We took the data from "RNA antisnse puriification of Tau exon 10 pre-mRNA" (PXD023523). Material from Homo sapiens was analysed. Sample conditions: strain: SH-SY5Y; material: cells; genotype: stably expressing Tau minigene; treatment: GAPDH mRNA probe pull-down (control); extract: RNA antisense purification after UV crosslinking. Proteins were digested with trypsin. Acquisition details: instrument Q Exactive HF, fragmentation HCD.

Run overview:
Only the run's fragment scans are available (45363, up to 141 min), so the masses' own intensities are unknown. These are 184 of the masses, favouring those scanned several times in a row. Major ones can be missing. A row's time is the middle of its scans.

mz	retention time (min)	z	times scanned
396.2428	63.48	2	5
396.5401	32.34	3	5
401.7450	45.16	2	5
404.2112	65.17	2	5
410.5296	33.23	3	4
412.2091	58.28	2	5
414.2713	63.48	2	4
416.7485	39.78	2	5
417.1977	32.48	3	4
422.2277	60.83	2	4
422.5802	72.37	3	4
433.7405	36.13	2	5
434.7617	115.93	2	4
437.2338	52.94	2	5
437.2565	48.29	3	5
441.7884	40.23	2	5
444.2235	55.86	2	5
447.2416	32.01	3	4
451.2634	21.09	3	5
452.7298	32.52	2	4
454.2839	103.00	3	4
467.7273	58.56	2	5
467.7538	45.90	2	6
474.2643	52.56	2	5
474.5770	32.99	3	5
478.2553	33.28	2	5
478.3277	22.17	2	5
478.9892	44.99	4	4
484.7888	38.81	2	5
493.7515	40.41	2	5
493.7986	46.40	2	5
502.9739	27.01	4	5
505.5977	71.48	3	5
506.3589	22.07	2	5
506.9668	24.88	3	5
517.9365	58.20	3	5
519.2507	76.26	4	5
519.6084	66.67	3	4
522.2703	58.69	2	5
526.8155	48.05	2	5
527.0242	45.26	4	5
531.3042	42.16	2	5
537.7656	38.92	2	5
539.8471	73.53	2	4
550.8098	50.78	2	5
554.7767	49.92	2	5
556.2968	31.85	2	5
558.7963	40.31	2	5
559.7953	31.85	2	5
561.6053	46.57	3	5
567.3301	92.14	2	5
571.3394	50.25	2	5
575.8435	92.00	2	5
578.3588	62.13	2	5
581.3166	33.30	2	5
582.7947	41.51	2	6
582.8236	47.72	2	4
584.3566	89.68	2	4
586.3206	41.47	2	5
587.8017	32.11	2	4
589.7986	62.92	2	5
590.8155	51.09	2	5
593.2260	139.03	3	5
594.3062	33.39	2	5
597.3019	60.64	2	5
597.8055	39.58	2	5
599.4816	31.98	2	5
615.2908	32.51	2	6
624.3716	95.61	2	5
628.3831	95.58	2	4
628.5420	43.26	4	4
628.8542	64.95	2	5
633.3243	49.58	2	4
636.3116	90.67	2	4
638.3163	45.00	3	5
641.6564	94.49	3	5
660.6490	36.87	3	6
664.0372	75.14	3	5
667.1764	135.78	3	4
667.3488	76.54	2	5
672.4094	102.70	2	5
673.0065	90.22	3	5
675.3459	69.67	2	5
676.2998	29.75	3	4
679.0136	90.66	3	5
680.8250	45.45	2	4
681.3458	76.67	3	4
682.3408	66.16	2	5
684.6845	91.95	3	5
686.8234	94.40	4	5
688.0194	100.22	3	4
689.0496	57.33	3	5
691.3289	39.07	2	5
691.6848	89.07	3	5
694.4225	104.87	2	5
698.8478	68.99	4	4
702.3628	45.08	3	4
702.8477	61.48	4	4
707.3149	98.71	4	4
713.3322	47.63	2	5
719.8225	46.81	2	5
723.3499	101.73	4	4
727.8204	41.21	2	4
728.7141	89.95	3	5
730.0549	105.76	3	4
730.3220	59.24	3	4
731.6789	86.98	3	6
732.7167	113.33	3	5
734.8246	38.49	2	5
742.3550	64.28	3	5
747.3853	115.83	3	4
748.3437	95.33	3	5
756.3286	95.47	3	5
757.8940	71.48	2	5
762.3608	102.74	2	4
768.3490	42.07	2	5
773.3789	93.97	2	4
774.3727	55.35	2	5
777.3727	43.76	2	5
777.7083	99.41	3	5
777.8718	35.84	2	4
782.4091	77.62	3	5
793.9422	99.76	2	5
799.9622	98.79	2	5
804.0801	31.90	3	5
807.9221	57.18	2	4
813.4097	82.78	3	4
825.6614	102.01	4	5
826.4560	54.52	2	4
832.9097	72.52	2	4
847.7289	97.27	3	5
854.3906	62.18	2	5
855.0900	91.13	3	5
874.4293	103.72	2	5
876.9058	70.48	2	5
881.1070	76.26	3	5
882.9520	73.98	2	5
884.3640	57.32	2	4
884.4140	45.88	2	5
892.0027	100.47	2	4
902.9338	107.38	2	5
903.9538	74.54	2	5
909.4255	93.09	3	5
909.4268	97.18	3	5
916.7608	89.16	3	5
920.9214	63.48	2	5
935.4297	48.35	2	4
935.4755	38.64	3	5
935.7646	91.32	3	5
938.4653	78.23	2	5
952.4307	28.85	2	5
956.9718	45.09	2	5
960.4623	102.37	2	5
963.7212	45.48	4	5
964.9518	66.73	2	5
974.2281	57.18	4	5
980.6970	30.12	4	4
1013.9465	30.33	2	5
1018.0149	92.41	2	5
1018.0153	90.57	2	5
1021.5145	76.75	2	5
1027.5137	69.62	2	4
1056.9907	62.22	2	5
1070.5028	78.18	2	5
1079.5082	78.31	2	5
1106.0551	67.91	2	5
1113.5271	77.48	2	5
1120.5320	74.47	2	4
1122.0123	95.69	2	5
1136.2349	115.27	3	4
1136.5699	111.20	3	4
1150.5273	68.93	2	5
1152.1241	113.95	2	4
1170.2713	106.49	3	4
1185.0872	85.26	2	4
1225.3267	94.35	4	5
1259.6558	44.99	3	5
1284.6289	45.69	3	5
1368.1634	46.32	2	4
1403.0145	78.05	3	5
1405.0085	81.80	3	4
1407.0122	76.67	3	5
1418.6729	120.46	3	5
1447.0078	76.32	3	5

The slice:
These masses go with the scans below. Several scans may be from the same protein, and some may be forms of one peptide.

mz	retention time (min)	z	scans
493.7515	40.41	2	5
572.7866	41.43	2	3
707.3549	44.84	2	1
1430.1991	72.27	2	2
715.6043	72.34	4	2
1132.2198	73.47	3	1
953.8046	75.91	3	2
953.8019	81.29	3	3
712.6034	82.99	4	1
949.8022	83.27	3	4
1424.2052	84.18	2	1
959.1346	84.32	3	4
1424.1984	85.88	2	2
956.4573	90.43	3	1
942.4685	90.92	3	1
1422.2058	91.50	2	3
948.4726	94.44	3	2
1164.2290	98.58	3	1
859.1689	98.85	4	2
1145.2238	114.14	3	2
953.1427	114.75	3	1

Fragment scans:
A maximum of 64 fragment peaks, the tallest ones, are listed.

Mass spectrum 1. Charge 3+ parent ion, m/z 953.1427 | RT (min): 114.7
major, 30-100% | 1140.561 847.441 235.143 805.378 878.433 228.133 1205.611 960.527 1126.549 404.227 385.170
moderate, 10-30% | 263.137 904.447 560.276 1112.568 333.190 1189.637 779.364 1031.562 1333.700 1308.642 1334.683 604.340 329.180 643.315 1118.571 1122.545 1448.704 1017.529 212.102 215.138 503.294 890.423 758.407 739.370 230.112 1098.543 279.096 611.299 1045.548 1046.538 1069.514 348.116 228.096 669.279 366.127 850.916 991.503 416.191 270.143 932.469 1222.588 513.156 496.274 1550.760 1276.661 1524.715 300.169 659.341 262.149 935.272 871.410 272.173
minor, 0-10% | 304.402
Identified fragments: {"333.190": "y2 +WK", "404.227": "y3 +A", "503.294": "y4 +V", "604.340": "y5 +T", "847.441": "y7 +GW", "960.527": "y8 +L", "1031.562": "y9 +A", "1189.637": "y11 +GT", "1276.661": "y12 +S", "1448.704": "y14 +DG", "263.137": "b2 +YV", "1069.514": "b9", "1140.561": "b10 +A", "1308.642": "b12 +PA", "1524.715": "b14 +TD", "850.916": "y17-NH3++", "1122.545": "b10-H2O", "235.143": "a2", "1112.568": "a10", "212.102": "int(GTA-H2O)", "230.112": "int(GTA)", "270.143": "int(PAT)", "385.170": "int(D[+14.0157]SAP)"}
Plausible peptides:
#1 YVLTGRYD[+14.0157]SAPATDGSGTALGWTVAWK (confidence 0.60)
#2 YVLTGR[+14.0157]YDSAPATDGSGTALGWTVAWK (confidence 0.25)

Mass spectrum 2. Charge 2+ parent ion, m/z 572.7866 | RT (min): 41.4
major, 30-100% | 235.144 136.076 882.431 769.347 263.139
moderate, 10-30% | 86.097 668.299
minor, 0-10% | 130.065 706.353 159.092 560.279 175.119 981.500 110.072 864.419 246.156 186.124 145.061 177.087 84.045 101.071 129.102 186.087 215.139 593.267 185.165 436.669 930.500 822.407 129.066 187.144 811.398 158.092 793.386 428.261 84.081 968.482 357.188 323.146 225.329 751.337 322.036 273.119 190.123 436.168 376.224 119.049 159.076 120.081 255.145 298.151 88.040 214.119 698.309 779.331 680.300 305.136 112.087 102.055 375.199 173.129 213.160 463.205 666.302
Identified fragments: {"177.087": "y2 +SA", "668.299": "y6", "769.347": "y7 +T", "882.431": "y8 +L", "981.500": "y9 +V", "263.139": "b2 +YV", "376.224": "b3 +L", "968.482": "b8", "159.076": "y2-H2O", "593.267": "y5-H2O", "751.337": "y7-H2O", "864.419": "y8-H2O", "235.144": "a2", "185.165": "int(VL-CO)", "187.144": "int(LT-CO)", "213.160": "int(VL)", "215.139": "int(LT)", "428.261": "int(LTGR)", "86.097": "imm. L/I", "88.040": "imm. D", "112.087": "imm. R-NH3", "136.076": "imm. Y"}
Plausible peptides:
#1 YVLTGRYDSA (confidence 0.99)

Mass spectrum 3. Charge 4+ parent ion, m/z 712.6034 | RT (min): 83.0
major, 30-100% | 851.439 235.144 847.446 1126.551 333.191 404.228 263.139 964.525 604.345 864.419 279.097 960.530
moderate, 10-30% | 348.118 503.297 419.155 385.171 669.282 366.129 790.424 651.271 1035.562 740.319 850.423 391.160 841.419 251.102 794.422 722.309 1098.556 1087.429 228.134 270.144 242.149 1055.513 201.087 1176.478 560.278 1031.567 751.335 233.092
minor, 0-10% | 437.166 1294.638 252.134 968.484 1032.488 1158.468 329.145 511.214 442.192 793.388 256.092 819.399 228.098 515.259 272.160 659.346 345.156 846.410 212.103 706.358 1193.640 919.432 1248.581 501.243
Identified fragments: {"333.191": "y2 +WK", "404.228": "y3 +A", "503.297": "y4 +V", "604.345": "y5 +T", "794.422": "y6 +W[+3.9949]", "851.439": "y7 +G", "964.525": "y8 +L", "1035.562": "y9 +A", "1193.640": "y11 +GT", "263.139": "b2 +YV", "968.484": "b8", "1055.513": "b9 +S", "1126.551": "b10 +A", "1294.638": "b12 +PA", "235.144": "a2", "1098.556": "a10", "242.149": "int(ALG)", "251.102": "int(YD-CO)", "252.134": "int(PAT-H2O)", "270.144": "int(PAT)", "272.160": "int(LTG)", "279.097": "int(YD)", "348.118": "int(YDS-H2O)", "366.129": "int(YDS)", "385.171": "int(PATD)", "437.166": "int(YDSA)", "442.192": "int(PATDG)"}
Plausible peptides:
#1 YVLTGRYDSAPATDGSGTALGW[+3.9949]TVAWK (confidence 0.80)

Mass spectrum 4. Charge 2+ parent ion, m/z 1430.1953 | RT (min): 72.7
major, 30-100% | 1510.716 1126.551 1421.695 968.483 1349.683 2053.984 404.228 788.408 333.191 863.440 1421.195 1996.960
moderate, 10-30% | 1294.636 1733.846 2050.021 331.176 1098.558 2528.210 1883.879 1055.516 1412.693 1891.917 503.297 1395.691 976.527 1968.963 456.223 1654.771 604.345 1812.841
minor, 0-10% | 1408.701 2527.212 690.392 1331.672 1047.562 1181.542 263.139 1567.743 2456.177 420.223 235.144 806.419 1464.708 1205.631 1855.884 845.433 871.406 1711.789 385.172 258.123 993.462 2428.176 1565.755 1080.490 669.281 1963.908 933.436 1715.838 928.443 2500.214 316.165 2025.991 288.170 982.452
Relative to scan 2, the neutral mass is about 1714.82 Da heavier. Shared peaks include scan 2's b2 and b8. Moved by the same mass: scan 2's y2 to 1891.917 (y19 here).
Identified fragments: {"333.191": "y2 +WK", "404.228": "y3 +A", "503.297": "y4 +V", "604.345": "y5 +T", "806.419": "y6 +W[+15.9949]", "863.440": "y7 +G", "976.527": "y8 +L", "1047.562": "y9 +A", "1205.631": "y11 +GT", "1349.683": "y13 +GS", "1464.708": "y14 +D", "1565.755": "y15 +T", "1733.846": "y17 +PA", "1891.917": "y19 +SA", "263.139": "b2 +YV", "690.392": "b6", "968.483": "b8 +YD", "1055.516": "b9 +S", "1126.551": "b10 +A", "1294.636": "b12 +PA", "1395.691": "b13 +T", "1510.716": "b14 +D", "1567.743": "b15 +G", "1654.771": "b16 +S", "1711.789": "b17 +G", "1812.841": "b18 +T", "1883.879": "b19 +A", "1996.960": "b20 +L", "2053.984": "b21 +G", "2456.177": "b24 +W[+15.9949]TV", "2527.212": "b25 +A", "316.165": "y2-NH3", "788.408": "y6-H2O", "845.433": "y7-H2O", "1331.672": "y13-H2O", "1715.838": "y17-H2O", "933.436": "b19-H2O++", "235.144": "a2", "1098.558": "a10", "1855.884": "a19", "1968.963": "a20", "2025.991": "a21", "2428.176": "a24", "1421.195": "p-H2O++", "1421.695": "p-NH3++", "258.123": "int(AW)", "385.172": "int(PATD)", "2528.210": "b25 M+1"}
Plausible peptides:
#1 YVLTGRYDSAPATDGSGTALGW[+15.9949]TVAWK (confidence 0.90)

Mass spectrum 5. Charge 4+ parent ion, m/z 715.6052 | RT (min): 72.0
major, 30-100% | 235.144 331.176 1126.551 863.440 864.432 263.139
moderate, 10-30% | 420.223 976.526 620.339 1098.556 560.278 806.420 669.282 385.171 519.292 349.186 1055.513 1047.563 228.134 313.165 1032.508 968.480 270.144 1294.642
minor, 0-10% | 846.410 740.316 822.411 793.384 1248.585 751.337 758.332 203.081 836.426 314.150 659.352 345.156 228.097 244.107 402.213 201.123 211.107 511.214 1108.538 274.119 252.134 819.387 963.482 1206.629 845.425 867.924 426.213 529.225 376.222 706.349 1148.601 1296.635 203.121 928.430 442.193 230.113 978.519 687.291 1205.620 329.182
The same neutral mass as scan 4, in a different charge state. A modification may sit on another residue here, which would move the fragments between the two sites. Recurring here: that scan's b9, b10, b12, y6, y7, y8, y9 and y11.
Identified fragments: {"349.186": "y2 +W[+15.9949]K", "420.223": "y3 +A", "519.292": "y4 +V", "620.339": "y5 +T", "806.420": "y6 +W", "863.440": "y7 +G", "976.526": "y8 +L", "1047.563": "y9 +A", "1148.601": "y10 +T", "1205.620": "y11 +G", "263.139": "b2 +YV", "376.222": "b3 +L", "968.480": "b8", "1055.513": "b9 +S", "1126.551": "b10 +A", "1294.642": "b12 +PA", "331.176": "y2-H2O", "402.213": "y3-H2O", "845.425": "y7-H2O", "846.410": "y7-NH3", "836.426": "b7-NH3", "1108.538": "b10-H2O", "235.144": "a2", "1098.556": "a10", "201.123": "int(TV)", "230.113": "int(GTA)", "244.107": "int(GW)", "252.134": "int(PAT-H2O)", "270.144": "int(PAT)", "274.119": "int(AW[+15.9949])", "345.156": "int(GWT)", "385.171": "int(PATD)", "442.193": "int(PATDG)", "529.225": "int(PATDGS)", "1206.629": "y11 M+1"}
Plausible peptides:
#1 YVLTGRYDSAPATDGSGTALGWTVAW[+15.9949]K (confidence 0.75)

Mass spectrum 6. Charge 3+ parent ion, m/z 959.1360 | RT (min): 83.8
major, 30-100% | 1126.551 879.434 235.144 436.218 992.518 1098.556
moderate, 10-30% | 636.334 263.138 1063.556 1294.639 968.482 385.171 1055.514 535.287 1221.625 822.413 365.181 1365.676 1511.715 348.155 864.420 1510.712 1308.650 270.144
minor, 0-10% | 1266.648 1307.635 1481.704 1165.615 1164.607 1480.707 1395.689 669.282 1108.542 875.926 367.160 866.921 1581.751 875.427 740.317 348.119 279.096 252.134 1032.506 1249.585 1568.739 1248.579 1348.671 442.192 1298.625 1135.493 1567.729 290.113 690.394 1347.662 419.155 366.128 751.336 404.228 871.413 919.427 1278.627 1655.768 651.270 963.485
Compared with scan 4, the neutral mass is about 16.01 Da heavier. The peaks in common include scan 4's b6, b8, b9, b10, b12, b13, b14 and b15. Shifted by that mass: that scan's y6 to 822.413, y7 to 879.434, y8 to 992.518, y9 to 1063.556, y11 to 1221.625.
Identified fragments: {"365.181": "y2 +W[+31.9898]K", "436.218": "y3 +A", "535.287": "y4 +V", "636.334": "y5 +T", "822.413": "y6 +W", "879.434": "y7 +G", "992.518": "y8 +L", "1063.556": "y9 +A", "1164.607": "y10 +T", "1221.625": "y11 +G", "1308.650": "y12 +S", "1365.676": "y13 +G", "1480.707": "y14 +D", "1581.751": "y15 +T", "875.427": "y17++ +PA", "263.138": "b2 +YV", "690.394": "b6", "968.482": "b8 +YD", "1055.514": "b9 +S", "1126.551": "b10 +A", "1294.639": "b12 +PA", "1395.689": "b13 +T", "1510.712": "b14 +D", "1567.729": "b15 +G", "348.155": "y2-NH3", "1347.662": "y13-H2O", "1298.625": "y25-NH3++", "1108.542": "b10-H2O", "235.144": "a2", "1098.556": "a10", "1266.648": "a12", "252.134": "int(PAT-H2O)", "270.144": "int(PAT)", "279.096": "int(YD)", "290.113": "int(AW[+31.9898])", "348.119": "int(YDS-H2O)", "366.128": "int(YDS)", "385.171": "int(PATD)", "442.192": "int(PATDG)", "875.926": "y17++ M+1", "1165.615": "y10 M+1", "1348.671": "y13-H2O M+1", "1481.704": "y14 M+1", "1511.715": "b14 M+1", "1568.739": "b15 M+1"}
Plausible peptides:
#1 YVLTGRYDSAPATDGSGTALGWTVAW[+31.9898]K (confidence 0.90)

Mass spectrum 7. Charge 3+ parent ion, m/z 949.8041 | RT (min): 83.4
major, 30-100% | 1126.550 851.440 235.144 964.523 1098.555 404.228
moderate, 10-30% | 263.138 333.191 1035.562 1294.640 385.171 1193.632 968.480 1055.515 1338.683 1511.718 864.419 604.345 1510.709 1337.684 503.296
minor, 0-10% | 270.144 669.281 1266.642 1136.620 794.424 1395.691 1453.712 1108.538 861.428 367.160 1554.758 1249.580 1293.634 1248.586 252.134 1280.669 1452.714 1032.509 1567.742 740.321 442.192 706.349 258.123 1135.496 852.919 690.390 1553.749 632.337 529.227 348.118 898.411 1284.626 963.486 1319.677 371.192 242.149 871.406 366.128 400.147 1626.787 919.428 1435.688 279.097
Against scan 4, this peptide measures about 11.99 Da lighter. Recurring here: scan 4's b12, b13, b14, b15, y2, y3, y4 and y5. Shifted by that mass: scan 4's y6 to 794.424, y7 to 851.440, y8 to 964.523, y9 to 1035.562, y11 to 1193.632.
Identified fragments: {"333.191": "y2 +WK", "404.228": "y3 +A", "503.296": "y4 +V", "604.345": "y5 +T", "794.424": "y6 +W[+3.9949]", "851.440": "y7 +G", "964.523": "y8 +L", "1035.562": "y9 +A", "1193.632": "y11 +GT", "1280.669": "y12 +S", "1337.684": "y13 +G", "1452.714": "y14 +D", "1553.749": "y15 +T", "861.428": "y17++ +PA", "263.138": "b2 +YV", "690.390": "b6", "968.480": "b8 +YD", "1055.515": "b9 +S", "1126.550": "b10 +A", "1294.640": "b12 +PA", "1395.691": "b13 +T", "1510.709": "b14 +D", "1567.742": "b15 +G", "1319.677": "y13-H2O", "1435.688": "y14-NH3", "852.919": "y17-NH3++", "1284.626": "y25-NH3++", "1108.538": "b10-H2O", "898.411": "b18-NH3++", "235.144": "a2", "1098.555": "a10", "1266.642": "a12", "242.149": "int(ALG)", "252.134": "int(PAT-H2O)", "258.123": "int(AW)", "270.144": "int(PAT)", "279.097": "int(YD)", "348.118": "int(YDS-H2O)", "366.128": "int(YDS)", "385.171": "int(PATD)", "442.192": "int(PATDG)", "529.227": "int(PATDGS)", "1338.683": "y13 M+1", "1453.712": "y14 M+1", "1511.718": "b14 M+1", "1554.758": "y15 M+1"}
Plausible peptides:
#1 YVLTGRYDSAPATDGSGTALGW[+3.9949]TVAWK (confidence 0.90)

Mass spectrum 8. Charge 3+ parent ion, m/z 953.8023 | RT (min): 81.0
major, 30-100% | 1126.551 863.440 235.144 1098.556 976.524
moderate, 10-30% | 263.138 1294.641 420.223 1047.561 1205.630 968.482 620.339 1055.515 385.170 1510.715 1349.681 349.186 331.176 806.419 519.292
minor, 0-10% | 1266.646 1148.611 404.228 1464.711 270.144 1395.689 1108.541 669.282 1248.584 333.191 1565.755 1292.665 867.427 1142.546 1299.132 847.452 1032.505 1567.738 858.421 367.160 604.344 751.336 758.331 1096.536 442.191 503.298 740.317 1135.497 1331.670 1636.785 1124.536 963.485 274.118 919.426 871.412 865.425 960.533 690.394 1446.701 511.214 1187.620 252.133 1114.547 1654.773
The same neutral mass as scan 4, in a different charge state, but 8 min later. A modification may sit on another residue here, which would move the fragments between the two sites. The peaks in common include that scan's y6, y7, y8, y9, y11, y13, y14 and y15.
Identified fragments: {"349.186": "y2 +W[+15.9949]K", "420.223": "y3 +A", "519.292": "y4 +V", "620.339": "y5 +T", "806.419": "y6 +W", "863.440": "y7 +G", "976.524": "y8 +L", "1047.561": "y9 +A", "1148.611": "y10 +T", "1205.630": "y11 +G", "1292.665": "y12 +S", "1349.681": "y13 +G", "1464.711": "y14 +D", "1565.755": "y15 +T", "1636.785": "y16 +A", "867.427": "y17++ +P", "1299.132": "y25++", "263.138": "b2 +YV", "690.394": "b6", "968.482": "b8 +YD", "1055.515": "b9 +S", "1126.551": "b10 +A", "1294.641": "b12 +PA", "1395.689": "b13 +T", "1510.715": "b14 +D", "1567.738": "b15 +G", "1654.773": "b16 +S", "331.176": "y2-H2O", "1187.620": "y11-H2O", "1331.670": "y13-H2O", "1446.701": "y14-H2O", "858.421": "y17-H2O++", "1108.541": "b10-H2O", "235.144": "a2", "1098.556": "a10", "1266.646": "a12", "252.133": "int(PAT-H2O)", "270.144": "int(PAT)", "274.118": "int(AW[+15.9949])", "385.170": "int(PATD)", "442.191": "int(PATDG)"}
Plausible peptides:
#1 YVLTGRYDSAPATDGSGTALGWTVAW[+15.9949]K (confidence 0.60)
#2 YVLTGRYDSAPATDGSGTALGW[+15.9949]TVAWK (confidence 0.10)

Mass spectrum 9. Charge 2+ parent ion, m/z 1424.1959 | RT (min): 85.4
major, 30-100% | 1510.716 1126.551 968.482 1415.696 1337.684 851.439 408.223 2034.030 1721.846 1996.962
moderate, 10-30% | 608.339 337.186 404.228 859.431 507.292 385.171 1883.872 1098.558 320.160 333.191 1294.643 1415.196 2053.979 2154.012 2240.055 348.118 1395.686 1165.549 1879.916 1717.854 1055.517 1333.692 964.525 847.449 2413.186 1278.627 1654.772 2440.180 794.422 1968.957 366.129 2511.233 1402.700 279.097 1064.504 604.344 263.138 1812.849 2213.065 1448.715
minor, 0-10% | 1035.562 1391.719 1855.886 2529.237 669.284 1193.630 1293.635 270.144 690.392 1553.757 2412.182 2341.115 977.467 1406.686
The same neutral mass as scan 7, in a different charge state, but 2 min later. A modification may sit on another residue here, which would move the fragments between the two sites. Shared peaks include scan 7's b14, y6, y7, y8, y9, y11, y13 and y15.
Identified fragments: {"337.186": "y2 +W[+3.9949]K", "408.223": "y3 +A", "507.292": "y4 +V", "608.339": "y5 +T", "794.422": "y6 +W", "851.439": "y7 +G", "964.525": "y8 +L", "1035.562": "y9 +A", "1193.630": "y11 +GT", "1337.684": "y13 +GS", "1553.757": "y15 +TD", "1721.846": "y17 +PA", "1879.916": "y19 +SA", "263.138": "b2 +YV", "690.392": "b6", "968.482": "b8 +YD", "1055.517": "b9 +S", "1126.551": "b10 +A", "1294.643": "b12 +PA", "1395.686": "b13 +T", "1510.716": "b14 +D", "1654.772": "b16 +GS", "1812.849": "b18 +GT", "1883.872": "b19 +A", "1996.962": "b20 +L", "2053.979": "b21 +G", "2240.055": "b22 +W", "2341.115": "b23 +T", "2440.180": "b24 +V", "2511.233": "b25 +A", "320.160": "y2-NH3", "1098.558": "a10", "1855.886": "a19", "1968.957": "a20", "2412.182": "a24", "1415.196": "p-H2O++", "1415.696": "p-NH3++", "270.144": "int(PAT)", "279.097": "int(YD)", "348.118": "int(YDS-H2O)", "366.129": "int(YDS)", "385.171": "int(PATD)", "2413.186": "a24 M+1"}
Plausible peptides:
#1 YVLTGRYDSAPATDGSGTALGWTVAW[+3.9949]K (confidence 0.90)

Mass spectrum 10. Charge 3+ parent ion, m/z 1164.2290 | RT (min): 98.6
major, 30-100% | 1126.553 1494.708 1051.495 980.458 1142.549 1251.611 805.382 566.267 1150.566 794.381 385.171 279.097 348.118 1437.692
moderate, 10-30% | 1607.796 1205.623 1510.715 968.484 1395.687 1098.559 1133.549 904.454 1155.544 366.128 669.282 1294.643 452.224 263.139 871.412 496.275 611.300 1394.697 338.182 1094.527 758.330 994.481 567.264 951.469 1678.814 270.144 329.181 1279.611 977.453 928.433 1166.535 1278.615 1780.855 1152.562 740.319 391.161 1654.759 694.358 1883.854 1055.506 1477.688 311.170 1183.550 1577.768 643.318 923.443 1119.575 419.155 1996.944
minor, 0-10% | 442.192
Against scan 6, the neutral mass is about 615.28 Da heavier. Recurring here: scan 6's b2, b8, b9, b10, b12, b13 and b14. Moved by the same mass: scan 6's y2 to 980.458 (y6 here), y3 to 1051.495 (y7 here), y4 to 1150.566 (y8 here), y5 to 1251.611 (y9 here), y6 to 1437.692 (y10 here).
Identified fragments: {"338.182": "y2 +YR", "452.224": "y3 +N", "566.267": "y4 +N", "794.381": "y5 +K[+100.0160]", "980.458": "y6 +W", "1051.495": "y7 +A", "1150.566": "y8 +V", "1251.611": "y9 +T", "1437.692": "y10 +W", "1494.708": "y11 +G", "1607.796": "y12 +L", "263.139": "b2 +YV", "968.484": "b8", "1055.506": "b9 +S", "1126.553": "b10 +A", "1294.643": "b12 +PA", "1395.687": "b13 +T", "1510.715": "b14 +D", "1654.759": "b16 +GS", "1996.944": "b20", "1477.688": "y11-NH3", "1098.559": "a10", "270.144": "int(PAT)", "279.097": "int(YD)", "348.118": "int(YDS-H2O)", "366.128": "int(YDS)", "385.171": "int(PATD)", "442.192": "int(PATDG)"}
Plausible peptides:
#1 YVLTGRYDSAPATDGSGTALGWTVAWK[+100.0160]NNYR (confidence 0.90)

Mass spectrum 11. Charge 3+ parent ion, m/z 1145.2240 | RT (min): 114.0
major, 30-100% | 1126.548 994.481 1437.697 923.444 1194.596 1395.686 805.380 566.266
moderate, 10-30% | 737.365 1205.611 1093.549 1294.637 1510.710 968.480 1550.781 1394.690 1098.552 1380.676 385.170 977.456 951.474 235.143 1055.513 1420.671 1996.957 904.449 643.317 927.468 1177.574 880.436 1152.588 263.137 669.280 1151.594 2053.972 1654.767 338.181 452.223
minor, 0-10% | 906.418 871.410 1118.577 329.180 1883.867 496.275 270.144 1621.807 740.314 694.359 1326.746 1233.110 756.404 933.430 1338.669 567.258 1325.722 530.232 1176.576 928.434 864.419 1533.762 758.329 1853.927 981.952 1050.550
Compared with scan 10, the neutral mass is about 57.02 Da lighter. Recurring here: scan 10's b12, b13, b14, b16, b20, y2, y3 and y4. Moved by the same mass: scan 10's y5 to 737.365, y6 to 923.444, y7 to 994.481, y8 to 1093.549, y9 to 1194.596.
Identified fragments: {"338.181": "y2 +YR", "452.223": "y3 +N", "566.266": "y4 +N", "737.365": "y5 +K[+43.0058]", "923.444": "y6 +W", "994.481": "y7 +A", "1093.549": "y8 +V", "1194.596": "y9 +T", "1380.676": "y10 +W", "1437.697": "y11 +G", "1550.781": "y12 +L", "1621.807": "y13 +A", "263.137": "b2 +YV", "968.480": "b8", "1055.513": "b9 +S", "1126.548": "b10 +A", "1294.637": "b12 +PA", "1395.686": "b13 +T", "1510.710": "b14 +D", "1654.767": "b16 +GS", "1883.867": "b19 +GTA", "1996.957": "b20 +L", "2053.972": "b21 +G", "906.418": "y6-NH3", "977.456": "y7-NH3", "1176.576": "y9-H2O", "1177.574": "y9-NH3", "1420.671": "y11-NH3", "1533.762": "y12-NH3", "933.430": "b19-H2O++", "235.143": "a2", "1098.552": "a10", "270.144": "int(PAT)", "385.170": "int(PATD)"}
Plausible peptides:
#1 YVLTGRYDSAPATDGSGTALGWTVAWK[+43.0058]NNYR (confidence 0.90)

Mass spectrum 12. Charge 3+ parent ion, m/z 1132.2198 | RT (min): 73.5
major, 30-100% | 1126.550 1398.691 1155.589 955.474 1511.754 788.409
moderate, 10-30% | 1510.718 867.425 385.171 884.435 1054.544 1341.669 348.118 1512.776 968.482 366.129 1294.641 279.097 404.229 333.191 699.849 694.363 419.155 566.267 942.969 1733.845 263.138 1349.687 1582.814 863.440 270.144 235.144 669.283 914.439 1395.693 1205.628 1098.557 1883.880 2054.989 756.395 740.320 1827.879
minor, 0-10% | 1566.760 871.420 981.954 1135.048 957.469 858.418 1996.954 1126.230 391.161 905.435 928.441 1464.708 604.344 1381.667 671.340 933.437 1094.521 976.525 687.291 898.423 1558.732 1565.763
Relative to scan 7, the neutral mass is about 547.25 Da heavier. Shared peaks include that scan's b2, b8, b10, b12, b13 and b14. Moved by the same mass, divided by the ion's charge: scan 7's y6 to 1341.669 (y10 here), y7 to 1398.691 (y11 here), y9 to 1582.814 (y13 here), y17++ to 1135.048 (y21++ here).
Identified fragments: {"566.267": "y4", "694.363": "y5 +K", "884.435": "y6 +W[+3.9949]", "955.474": "y7 +A", "1054.544": "y8 +V", "1155.589": "y9 +T", "1341.669": "y10 +W", "671.340": "y10++", "1398.691": "y11 +G", "699.849": "y11++", "756.395": "y12++ +L", "1582.814": "y13 +A", "942.969": "y17++", "1135.048": "y21++", "1566.760": "y29++", "263.138": "b2 +YV", "968.482": "b8", "1126.550": "b10 +SA", "1294.641": "b12 +PA", "1395.693": "b13 +T", "1510.718": "b14 +D", "1883.880": "b19", "1996.954": "b20 +L", "1381.667": "y11-NH3", "933.437": "b19-H2O++", "235.144": "a2", "1098.557": "a10", "270.144": "int(PAT)", "279.097": "int(YD)", "348.118": "int(YDS-H2O)", "366.129": "int(YDS)", "385.171": "int(PATD)"}
Plausible peptides:
#1 YVLTGRYDSAPATDGSGTALGWTVAW[+3.9949]KNNYR (confidence 0.90)

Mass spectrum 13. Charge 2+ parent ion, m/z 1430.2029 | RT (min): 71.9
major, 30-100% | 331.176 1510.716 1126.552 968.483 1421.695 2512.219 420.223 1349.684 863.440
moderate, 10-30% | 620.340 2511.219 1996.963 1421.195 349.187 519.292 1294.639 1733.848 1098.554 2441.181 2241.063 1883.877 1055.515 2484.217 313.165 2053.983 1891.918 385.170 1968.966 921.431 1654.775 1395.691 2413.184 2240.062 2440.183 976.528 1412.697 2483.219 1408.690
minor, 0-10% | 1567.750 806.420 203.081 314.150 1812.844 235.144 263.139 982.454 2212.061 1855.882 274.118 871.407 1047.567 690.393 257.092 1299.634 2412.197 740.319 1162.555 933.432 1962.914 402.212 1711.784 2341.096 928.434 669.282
Same precursor as scan 4. A modification may sit on another residue here, which would move the fragments between the two sites. Recurring here: that scan's b21, y6, y7, y8, y9, y13, y17 and y19.
Identified fragments: {"349.187": "y2 +W[+15.9949]K", "420.223": "y3 +A", "519.292": "y4 +V", "620.340": "y5 +T", "806.420": "y6 +W", "863.440": "y7 +G", "976.528": "y8 +L", "1047.567": "y9 +A", "1349.684": "y13", "1733.848": "y17", "1891.918": "y19 +SA", "263.139": "b2 +YV", "690.393": "b6", "968.483": "b8 +YD", "1055.515": "b9 +S", "1126.552": "b10 +A", "1294.639": "b12 +PA", "1395.691": "b13 +T", "1510.716": "b14 +D", "1567.750": "b15 +G", "1654.775": "b16 +S", "1711.784": "b17 +G", "1812.844": "b18 +T", "1883.877": "b19 +A", "1996.963": "b20 +L", "2053.983": "b21 +G", "2240.062": "b22 +W", "2341.096": "b23 +T", "2440.183": "b24 +V", "2511.219": "b25 +A", "331.176": "y2-H2O", "402.212": "y3-H2O", "933.432": "b19-H2O++", "1162.555": "b23-NH3++", "235.144": "a2", "1098.554": "a10", "1855.882": "a19", "1968.966": "a20", "2212.061": "a22", "2412.197": "a24", "2483.219": "a25", "1421.195": "p-H2O++", "1421.695": "p-NH3++", "274.118": "int(AW[+15.9949])", "385.170": "int(PATD)", "2241.063": "b22 M+1", "2413.184": "a24 M+1", "2441.181": "b24 M+1", "2484.217": "a25 M+1", "2512.219": "b25 M+1"}
Plausible peptides:
#1 YVLTGRYDSAPATDGSGTALGWTVAW[+15.9949]K (confidence 0.75)

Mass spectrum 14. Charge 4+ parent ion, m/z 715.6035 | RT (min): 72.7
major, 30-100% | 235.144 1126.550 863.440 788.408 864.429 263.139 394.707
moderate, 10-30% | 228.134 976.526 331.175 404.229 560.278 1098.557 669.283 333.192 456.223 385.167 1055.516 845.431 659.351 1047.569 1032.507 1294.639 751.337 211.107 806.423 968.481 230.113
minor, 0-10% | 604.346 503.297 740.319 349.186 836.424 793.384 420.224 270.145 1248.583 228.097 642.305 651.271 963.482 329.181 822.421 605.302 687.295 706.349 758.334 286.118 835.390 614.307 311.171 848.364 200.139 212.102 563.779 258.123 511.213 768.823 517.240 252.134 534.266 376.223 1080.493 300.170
Same neutral mass as scan 4, in a different charge state and at about the same time. The peaks in common include that scan's y2, y3, y4, y5, y6, y7, y8 and y9.
Identified fragments: {"333.192": "y2 +WK", "404.229": "y3 +A", "503.297": "y4 +V", "604.346": "y5 +T", "806.423": "y6 +W[+15.9949]", "863.440": "y7 +G", "976.526": "y8 +L", "1047.569": "y9 +A", "263.139": "b2 +YV", "376.223": "b3 +L", "968.481": "b8", "1055.516": "b9 +S", "1126.550": "b10 +A", "563.779": "b10++", "1294.639": "b12 +PA", "788.408": "y6-H2O", "394.707": "y6-H2O++", "845.431": "y7-H2O", "836.424": "b7-NH3", "235.144": "a2", "1098.557": "a10", "212.102": "int(GTA-H2O)", "230.113": "int(GTA)", "252.134": "int(PAT-H2O)", "258.123": "int(AW)", "270.145": "int(PAT)"}
Plausible peptides:
#1 YVLTGRYDSAPATDGSGTALGW[+15.9949]TVAWK (confidence 0.75)

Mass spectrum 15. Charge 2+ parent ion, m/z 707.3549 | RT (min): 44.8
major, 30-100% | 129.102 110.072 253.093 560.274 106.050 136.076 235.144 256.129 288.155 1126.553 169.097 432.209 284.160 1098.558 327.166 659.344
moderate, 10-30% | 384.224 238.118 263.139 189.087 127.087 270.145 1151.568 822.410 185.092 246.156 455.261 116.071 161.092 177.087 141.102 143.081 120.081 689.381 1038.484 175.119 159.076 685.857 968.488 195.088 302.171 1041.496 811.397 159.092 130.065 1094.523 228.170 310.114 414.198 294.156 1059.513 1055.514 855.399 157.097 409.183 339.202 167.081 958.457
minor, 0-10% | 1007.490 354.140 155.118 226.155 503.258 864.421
Compared with scan 2, the neutral mass is about 269.14 Da heavier. Recurring here: scan 2's b2 and b8. Shifted by that mass: that scan's y7 to 1038.484 (y10 here), y8 to 1151.568 (y11 here).
Identified fragments: {"288.155": "y3 +PAT", "1038.484": "y10", "1151.568": "y11 +L", "263.139": "b2 +YV", "968.488": "b8", "1055.514": "b9 +S", "1126.553": "b10 +A", "270.145": "y3-H2O", "235.144": "a2", "1098.558": "a10", "136.076": "imm. Y"}
Plausible peptides:
#1 YVLTGRYDSAPAT (confidence 0.75)

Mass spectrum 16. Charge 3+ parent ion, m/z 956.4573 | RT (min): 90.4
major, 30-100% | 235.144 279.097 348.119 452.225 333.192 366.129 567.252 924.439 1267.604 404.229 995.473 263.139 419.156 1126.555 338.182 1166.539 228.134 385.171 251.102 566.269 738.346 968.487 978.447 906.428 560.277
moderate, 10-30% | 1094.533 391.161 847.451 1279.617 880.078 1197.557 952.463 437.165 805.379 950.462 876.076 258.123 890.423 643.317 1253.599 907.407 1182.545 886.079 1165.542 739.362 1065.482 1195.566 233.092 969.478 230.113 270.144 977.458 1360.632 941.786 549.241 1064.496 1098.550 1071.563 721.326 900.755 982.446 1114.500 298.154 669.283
Identified fragments: {"333.192": "y2 +WK", "404.229": "y3 +A", "847.451": "y7", "950.462": "y19++", "263.139": "b2 +YV", "968.487": "b8", "1126.555": "b10 +SA", "235.144": "a2"}
Plausible peptides:
#1 YVLTGRYDSAPATDGSGTALGWTVAWK with an aluminium ion in place of three protons (+23.958 Da) (unlocalised) (confidence 0.40)

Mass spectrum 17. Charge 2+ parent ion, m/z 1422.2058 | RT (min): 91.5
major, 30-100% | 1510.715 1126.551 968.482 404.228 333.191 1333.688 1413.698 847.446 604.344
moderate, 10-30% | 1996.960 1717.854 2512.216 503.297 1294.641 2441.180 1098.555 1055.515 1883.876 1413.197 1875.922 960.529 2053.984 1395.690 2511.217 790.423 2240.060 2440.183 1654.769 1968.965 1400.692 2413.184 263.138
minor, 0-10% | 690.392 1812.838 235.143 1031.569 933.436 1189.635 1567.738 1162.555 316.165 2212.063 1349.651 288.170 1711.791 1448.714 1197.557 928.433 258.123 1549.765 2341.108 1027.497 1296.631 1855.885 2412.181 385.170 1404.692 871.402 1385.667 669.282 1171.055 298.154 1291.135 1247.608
Relative to scan 9, the neutral mass is about 3.98 Da lighter. Shared peaks include that scan's b18, b19, b20, b21, b22, b23, b24 and b25. Shifted by that mass: scan 9's y5 to 604.344, y6 to 790.423, y7 to 847.446, y8 to 960.529, y9 to 1031.569.
Identified fragments: {"333.191": "y2 +WK", "404.228": "y3 +A", "503.297": "y4 +V", "604.344": "y5 +T", "790.423": "y6 +W", "847.446": "y7 +G", "960.529": "y8 +L", "1031.569": "y9 +A", "1189.635": "y11 +GT", "1333.688": "y13 +GS", "1448.714": "y14 +D", "1549.765": "y15 +T", "1717.854": "y17 +PA", "1875.922": "y19 +SA", "1291.135": "y25++", "263.138": "b2 +YV", "690.392": "b6", "968.482": "b8 +YD", "1055.515": "b9 +S", "1126.551": "b10 +A", "1294.641": "b12 +PA", "1395.690": "b13 +T", "1510.715": "b14 +D", "1567.738": "b15 +G", "1654.769": "b16 +S", "1711.791": "b17 +G", "1812.838": "b18 +T", "1883.876": "b19 +A", "1996.960": "b20 +L", "2053.984": "b21 +G", "1027.497": "b21++", "2240.060": "b22 +W", "2341.108": "b23 +T", "1171.055": "b23++", "2440.183": "b24 +V", "2511.217": "b25 +A", "316.165": "y2-NH3", "933.436": "b19-H2O++", "1162.555": "b23-NH3++", "235.143": "a2", "1098.555": "a10", "1855.885": "a19", "1968.965": "a20", "2212.063": "a22", "2412.181": "a24", "1413.197": "p-H2O++", "1413.698": "p-NH3++", "258.123": "int(AW)", "385.170": "int(PATD)", "2413.184": "a24 M+1", "2441.180": "b24 M+1", "2512.216": "b25 M+1"}
Plausible peptides:
#1 YVLTGRYDSAPATDGSGTALGWTVAWK (confidence 0.99)

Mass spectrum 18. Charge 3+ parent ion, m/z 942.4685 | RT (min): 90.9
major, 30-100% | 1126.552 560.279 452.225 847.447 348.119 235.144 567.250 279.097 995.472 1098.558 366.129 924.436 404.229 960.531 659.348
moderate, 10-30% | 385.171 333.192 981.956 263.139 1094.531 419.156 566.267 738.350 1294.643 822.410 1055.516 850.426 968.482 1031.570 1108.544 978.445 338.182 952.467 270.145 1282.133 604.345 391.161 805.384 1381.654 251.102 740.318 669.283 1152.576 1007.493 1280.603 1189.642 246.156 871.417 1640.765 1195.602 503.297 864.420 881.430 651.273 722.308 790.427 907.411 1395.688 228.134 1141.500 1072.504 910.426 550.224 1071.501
Compared with scan 17, this peptide measures about 18.01 Da lighter. Shared peaks include scan 17's y3, y4, y5, y6, y7, y8, y9 and y11. Shifted by that mass, divided by the ion's charge: scan 17's y25++ to 1282.133.
Identified fragments: {"333.192": "y2 +WK", "404.229": "y3 +A", "503.297": "y4 +V", "604.345": "y5 +T", "790.427": "y6 +W", "847.447": "y7 +G", "960.531": "y8 +L", "1031.570": "y9 +A", "1189.642": "y11 +GT", "850.426": "y17++", "1282.133": "y25++", "263.139": "b2 +YV", "968.482": "b8", "1055.516": "b9 +S", "1126.552": "b10 +A", "1294.643": "b12 +PA", "1395.688": "b13 +T", "1108.544": "b10-H2O", "738.350": "b14-NH3++", "924.436": "b19-H2O++", "235.144": "a2", "1098.558": "a10", "270.145": "int(PAT)", "348.119": "int(YDS-H2O)", "366.129": "int(YDS)"}
Plausible peptides:
#1 YVLTGRYDSAPATD[-18.0106]GSGTALGWTVAWK (confidence 0.55)
#2 YVLTGRYDSAPATDGS[-18.0106]GTALGWTVAWK (confidence 0.25)

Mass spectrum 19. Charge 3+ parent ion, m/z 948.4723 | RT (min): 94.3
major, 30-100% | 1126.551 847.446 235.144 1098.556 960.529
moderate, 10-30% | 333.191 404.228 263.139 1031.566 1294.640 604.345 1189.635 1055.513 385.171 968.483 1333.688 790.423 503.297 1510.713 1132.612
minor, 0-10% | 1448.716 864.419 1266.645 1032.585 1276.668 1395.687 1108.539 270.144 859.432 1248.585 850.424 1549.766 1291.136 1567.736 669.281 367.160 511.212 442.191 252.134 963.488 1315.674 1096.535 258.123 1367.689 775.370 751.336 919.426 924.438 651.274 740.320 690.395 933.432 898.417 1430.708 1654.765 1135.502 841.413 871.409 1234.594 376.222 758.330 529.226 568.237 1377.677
The same neutral mass as scan 17, in a different charge state, but 3 min later. Recurring here: that scan's y7, y8, y9, y11, y13, y14, y15 and y25++.
Identified fragments: {"333.191": "y2 +WK", "404.228": "y3 +A", "503.297": "y4 +V", "604.345": "y5 +T", "790.423": "y6 +W", "847.446": "y7 +G", "960.529": "y8 +L", "1031.566": "y9 +A", "1132.612": "y10 +T", "1189.635": "y11 +G", "1276.668": "y12 +S", "1333.688": "y13 +G", "1448.716": "y14 +D", "1549.766": "y15 +T", "859.432": "y17++ +PA", "1234.594": "y24++", "1291.136": "y25++ +L", "263.139": "b2 +YV", "376.222": "b3 +L", "690.395": "b6 +TGR", "968.483": "b8 +YD", "1055.513": "b9 +S", "1126.551": "b10 +A", "1294.640": "b12 +PA", "1395.687": "b13 +T", "1510.713": "b14 +D", "1567.736": "b15 +G", "1654.765": "b16 +S", "1315.674": "y13-H2O", "1430.708": "y14-H2O", "850.424": "y17-H2O++", "1108.539": "b10-H2O", "1377.677": "b13-H2O", "775.370": "b15-H2O++", "898.417": "b18-NH3++", "933.432": "b19-H2O++", "235.144": "a2", "1098.556": "a10", "1266.645": "a12", "1367.689": "a13", "252.134": "int(PAT-H2O)", "258.123": "int(AW)", "270.144": "int(PAT)", "385.171": "int(PATD)", "442.191": "int(PATDG)", "529.226": "int(PATDGS)"}
Plausible peptides:
#1 YVLTGRYDSAPATDGSGTALGWTVAWK (confidence 0.99)

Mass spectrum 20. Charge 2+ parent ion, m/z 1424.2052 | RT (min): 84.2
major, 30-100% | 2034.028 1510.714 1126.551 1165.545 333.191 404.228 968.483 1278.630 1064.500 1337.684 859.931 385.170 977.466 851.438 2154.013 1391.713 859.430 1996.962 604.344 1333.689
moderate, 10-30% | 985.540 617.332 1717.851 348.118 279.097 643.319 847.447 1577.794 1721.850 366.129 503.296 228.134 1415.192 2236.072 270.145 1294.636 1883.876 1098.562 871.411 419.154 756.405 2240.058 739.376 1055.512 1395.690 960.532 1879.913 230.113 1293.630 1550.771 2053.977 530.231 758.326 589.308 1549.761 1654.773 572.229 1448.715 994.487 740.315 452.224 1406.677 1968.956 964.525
The same neutral mass as scan 7, in a different charge state. Recurring here: that scan's b14, y2, y3, y4, y5, y7, y8 and y13.
Identified fragments: {"333.191": "y2 +WK", "404.228": "y3 +A", "503.296": "y4 +V", "604.344": "y5 +T", "851.438": "y7 +GW[+3.9949]", "964.525": "y8 +L", "1337.684": "y13", "1721.850": "y17", "1879.913": "y19 +SA", "968.483": "b8", "1055.512": "b9 +S", "1126.551": "b10 +A", "1294.636": "b12 +PA", "1395.690": "b13 +T", "1510.714": "b14 +D", "1654.773": "b16 +GS", "1883.876": "b19 +GTA", "1996.962": "b20 +L", "2053.977": "b21 +G", "1098.562": "a10", "1968.956": "a20", "1415.192": "p-H2O++", "230.113": "int(GTA)", "270.145": "int(PAT)", "348.118": "int(YDS-H2O)", "366.129": "int(YDS)", "385.170": "int(PATD)"}
Plausible peptides:
#1 YVLTGRYDSAPATDGSGTALGW[+3.9949]TVAWK (confidence 0.90)

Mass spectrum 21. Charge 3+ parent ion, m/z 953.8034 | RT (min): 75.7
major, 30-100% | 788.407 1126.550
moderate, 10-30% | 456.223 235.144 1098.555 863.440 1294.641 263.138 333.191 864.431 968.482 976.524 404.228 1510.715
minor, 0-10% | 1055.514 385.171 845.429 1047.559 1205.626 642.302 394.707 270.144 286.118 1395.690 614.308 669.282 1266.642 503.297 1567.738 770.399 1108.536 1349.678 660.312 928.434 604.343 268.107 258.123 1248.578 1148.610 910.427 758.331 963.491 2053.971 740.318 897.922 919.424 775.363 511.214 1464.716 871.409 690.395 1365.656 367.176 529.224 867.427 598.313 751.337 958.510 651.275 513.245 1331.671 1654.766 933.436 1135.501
The same neutral mass as scan 4, at another charge, but 3 min later. The peaks in common include that scan's y4, y5, y7, y8, y9, y11, y13 and y14.
Identified fragments: {"333.191": "y2 +WK", "404.228": "y3 +A", "503.297": "y4 +V", "604.343": "y5 +T", "863.440": "y7 +GW[+15.9949]", "976.524": "y8 +L", "1047.559": "y9 +A", "1148.610": "y10 +T", "1205.626": "y11 +G", "1349.678": "y13 +GS", "1464.716": "y14 +D", "867.427": "y17++ +PAT", "263.138": "b2 +YV", "690.395": "b6", "968.482": "b8 +YD", "1055.514": "b9 +S", "1126.550": "b10 +A", "1294.641": "b12 +PA", "1395.690": "b13 +T", "1510.715": "b14 +D", "1567.738": "b15 +G", "1654.766": "b16 +S", "2053.971": "b21", "788.407": "y6-H2O", "394.707": "y6-H2O++", "845.429": "y7-H2O", "958.510": "y8-H2O", "1331.671": "y13-H2O", "1108.536": "b10-H2O", "775.363": "b15-H2O++", "897.922": "b18-H2O++", "933.436": "b19-H2O++", "235.144": "a2", "1098.555": "a10", "1266.642": "a12", "258.123": "int(AW)", "270.144": "int(PAT)", "385.171": "int(PATD)", "529.224": "int(PATDGS)"}
Plausible peptides:
#1 YVLTGRYDSAPATDGSGTALGW[+15.9949]TVAWK (confidence 0.90)

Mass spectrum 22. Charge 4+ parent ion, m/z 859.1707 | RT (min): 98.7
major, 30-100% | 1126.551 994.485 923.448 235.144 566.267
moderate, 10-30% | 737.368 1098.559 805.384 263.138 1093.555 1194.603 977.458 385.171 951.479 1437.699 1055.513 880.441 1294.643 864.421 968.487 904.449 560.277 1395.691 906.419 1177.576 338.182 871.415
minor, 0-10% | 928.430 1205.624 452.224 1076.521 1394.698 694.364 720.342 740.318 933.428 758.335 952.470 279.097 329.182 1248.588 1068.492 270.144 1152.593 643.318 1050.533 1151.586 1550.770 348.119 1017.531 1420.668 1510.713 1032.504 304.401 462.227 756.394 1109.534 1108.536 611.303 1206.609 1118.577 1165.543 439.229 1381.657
Same neutral mass as scan 11, at another charge, but 15 min earlier. Shared peaks include scan 11's y3, y4, y5, y6, y7, y8, y9 and y11.
Identified fragments: {"338.182": "y2 +YR", "452.224": "y3 +N", "566.267": "y4 +N", "737.368": "y5 +K[+43.0058]", "923.448": "y6 +W", "462.227": "y6++", "994.485": "y7 +A", "1093.555": "y8 +V", "1194.603": "y9 +T", "1437.699": "y11 +GW", "263.138": "b2 +YV", "968.487": "b8", "1055.513": "b9 +S", "1126.551": "b10 +A", "1294.643": "b12 +PA", "1395.691": "b13 +T", "1510.713": "b14 +D", "720.342": "y5-NH3", "906.419": "y6-NH3", "977.458": "y7-NH3", "1076.521": "y8-NH3", "1177.576": "y9-NH3", "1420.668": "y11-NH3", "1108.536": "b10-H2O", "1109.534": "b10-NH3", "933.428": "b19-H2O++", "235.144": "a2", "1098.559": "a10", "270.144": "int(PAT)", "279.097": "int(YD)", "385.171": "int(PATD)"}
Plausible peptides:
#1 YVLTGRYDSAPATDGSGTALGWTVAWK[+43.0058]NNYR (confidence 0.90)

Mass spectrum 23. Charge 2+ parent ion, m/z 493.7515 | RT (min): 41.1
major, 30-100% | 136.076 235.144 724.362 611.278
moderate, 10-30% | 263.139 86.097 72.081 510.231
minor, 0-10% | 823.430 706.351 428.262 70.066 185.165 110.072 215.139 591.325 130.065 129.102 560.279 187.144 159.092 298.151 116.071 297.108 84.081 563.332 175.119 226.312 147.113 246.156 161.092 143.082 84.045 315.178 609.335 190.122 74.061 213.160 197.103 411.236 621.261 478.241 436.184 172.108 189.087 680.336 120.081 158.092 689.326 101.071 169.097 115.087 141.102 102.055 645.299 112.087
Compared with scan 2, this peptide measures about 158.07 Da lighter. Recurring here: scan 2's b2. Moved by the same mass: that scan's y6 to 510.231 (y4 here), y7 to 611.278 (y5 here), y8 to 724.362 (y6 here), y9 to 823.430 (y7 here).
Identified fragments: {"297.108": "y2 +YD", "510.231": "y4 +GR", "611.278": "y5 +T", "724.362": "y6 +L", "823.430": "y7 +V", "263.139": "b2 +YV", "436.184": "y3-NH3", "706.351": "y6-H2O", "235.144": "a2", "185.165": "int(VL-CO)", "187.144": "int(LT-CO)", "213.160": "int(VL)", "215.139": "int(LT)", "315.178": "int(TGR)", "428.262": "int(LTGR)", "478.241": "int(TGRY)", "72.081": "imm. V", "74.061": "imm. T", "86.097": "imm. L/I", "112.087": "imm. R-NH3", "136.076": "imm. Y"}
Plausible peptides:
#1 YVLTGRYD (confidence 0.99)

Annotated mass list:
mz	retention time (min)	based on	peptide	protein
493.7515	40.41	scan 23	YVLTGRYD	Streptavidin (P22629) of Streptomyces avidinii, a contaminant
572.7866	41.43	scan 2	YVLTGRYDSA	Streptavidin (P22629) of Streptomyces avidinii, a contaminant
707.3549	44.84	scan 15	YVLTGRYDSAPAT (uncertain)	Streptavidin (P22629) of Streptomyces avidinii, a contaminant, if the peptide is right
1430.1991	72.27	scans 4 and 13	YVLTGRYDSAPATDGSGTALGW[+15.9949]TVAWK	Streptavidin (P22629) of Streptomyces avidinii, a contaminant
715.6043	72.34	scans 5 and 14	YVLTGRYDSAPATDGSGTALGWTVAW[+15.9949]K (uncertain)	Streptavidin (P22629) of Streptomyces avidinii, a contaminant, if the peptide is right
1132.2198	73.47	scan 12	YVLTGRYDSAPATDGSGTALGWTVAW[+3.9949]KNNYR	Streptavidin (P22629) of Streptomyces avidinii, a contaminant
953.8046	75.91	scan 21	YVLTGRYDSAPATDGSGTALGW[+15.9949]TVAWK	Streptavidin (P22629) of Streptomyces avidinii, a contaminant
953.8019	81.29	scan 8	YVLTGRYDSAPATDGSGTALGWTVAW[+15.9949]K (uncertain)	Streptavidin (P22629) of Streptomyces avidinii, a contaminant, if the peptide is right
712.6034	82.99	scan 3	YVLTGRYDSAPATDGSGTALGW[+3.9949]TVAWK (uncertain)	Streptavidin (P22629) of Streptomyces avidinii, a contaminant, if the peptide is right
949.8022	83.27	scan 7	YVLTGRYDSAPATDGSGTALGW[+3.9949]TVAWK	Streptavidin (P22629) of Streptomyces avidinii, a contaminant
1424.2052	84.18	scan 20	YVLTGRYDSAPATDGSGTALGW[+3.9949]TVAWK	Streptavidin (P22629) of Streptomyces avidinii, a contaminant
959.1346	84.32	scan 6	YVLTGRYDSAPATDGSGTALGWTVAW[+31.9898]K	Streptavidin (P22629) of Streptomyces avidinii, a contaminant
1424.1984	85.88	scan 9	YVLTGRYDSAPATDGSGTALGWTVAW[+3.9949]K	Streptavidin (P22629) of Streptomyces avidinii, a contaminant
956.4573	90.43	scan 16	YVLTGRYDSAPATDGSGTALGWTVAWK with an aluminium ion in place of three protons (+23.958 Da); the site is not settled (only a guess)	Streptavidin (P22629) of Streptomyces avidinii, a contaminant, if the peptide is right
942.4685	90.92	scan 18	YVLTGRYDSAPATD[-18.0106]GSGTALGWTVAWK (site uncertain)	Streptavidin (P22629) of Streptomyces avidinii, a contaminant
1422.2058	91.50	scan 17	YVLTGRYDSAPATDGSGTALGWTVAWK	Streptavidin (P22629) of Streptomyces avidinii, a contaminant
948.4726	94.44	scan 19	YVLTGRYDSAPATDGSGTALGWTVAWK	Streptavidin (P22629) of Streptomyces avidinii, a contaminant
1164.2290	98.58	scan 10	YVLTGRYDSAPATDGSGTALGWTVAWK[+100.0160]NNYR	Streptavidin (P22629) of Streptomyces avidinii, a contaminant
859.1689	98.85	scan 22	YVLTGRYDSAPATDGSGTALGWTVAWK[+43.0058]NNYR	Streptavidin (P22629) of Streptomyces avidinii, a contaminant
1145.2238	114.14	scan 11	YVLTGRYDSAPATDGSGTALGWTVAWK[+43.0058]NNYR	Streptavidin (P22629) of Streptomyces avidinii, a contaminant
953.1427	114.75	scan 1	YVLTGRYD[+14.0157]SAPATDGSGTALGWTVAWK (site uncertain)	Streptavidin (P22629) of Streptomyces avidinii, a contaminant

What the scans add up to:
- Scans 1, 2, 4, 6, 7, 9, 10, 11, 12, 17, 18, 19, 20, 21, 22 and 23: 4 peptides of Streptavidin (P22629, Streptomyces avidinii), a common contaminant. These scans cover residues 78-108 of its 183 residues. Scans 3, 5, 8, 13, 14, 15 and 16 may belong here too.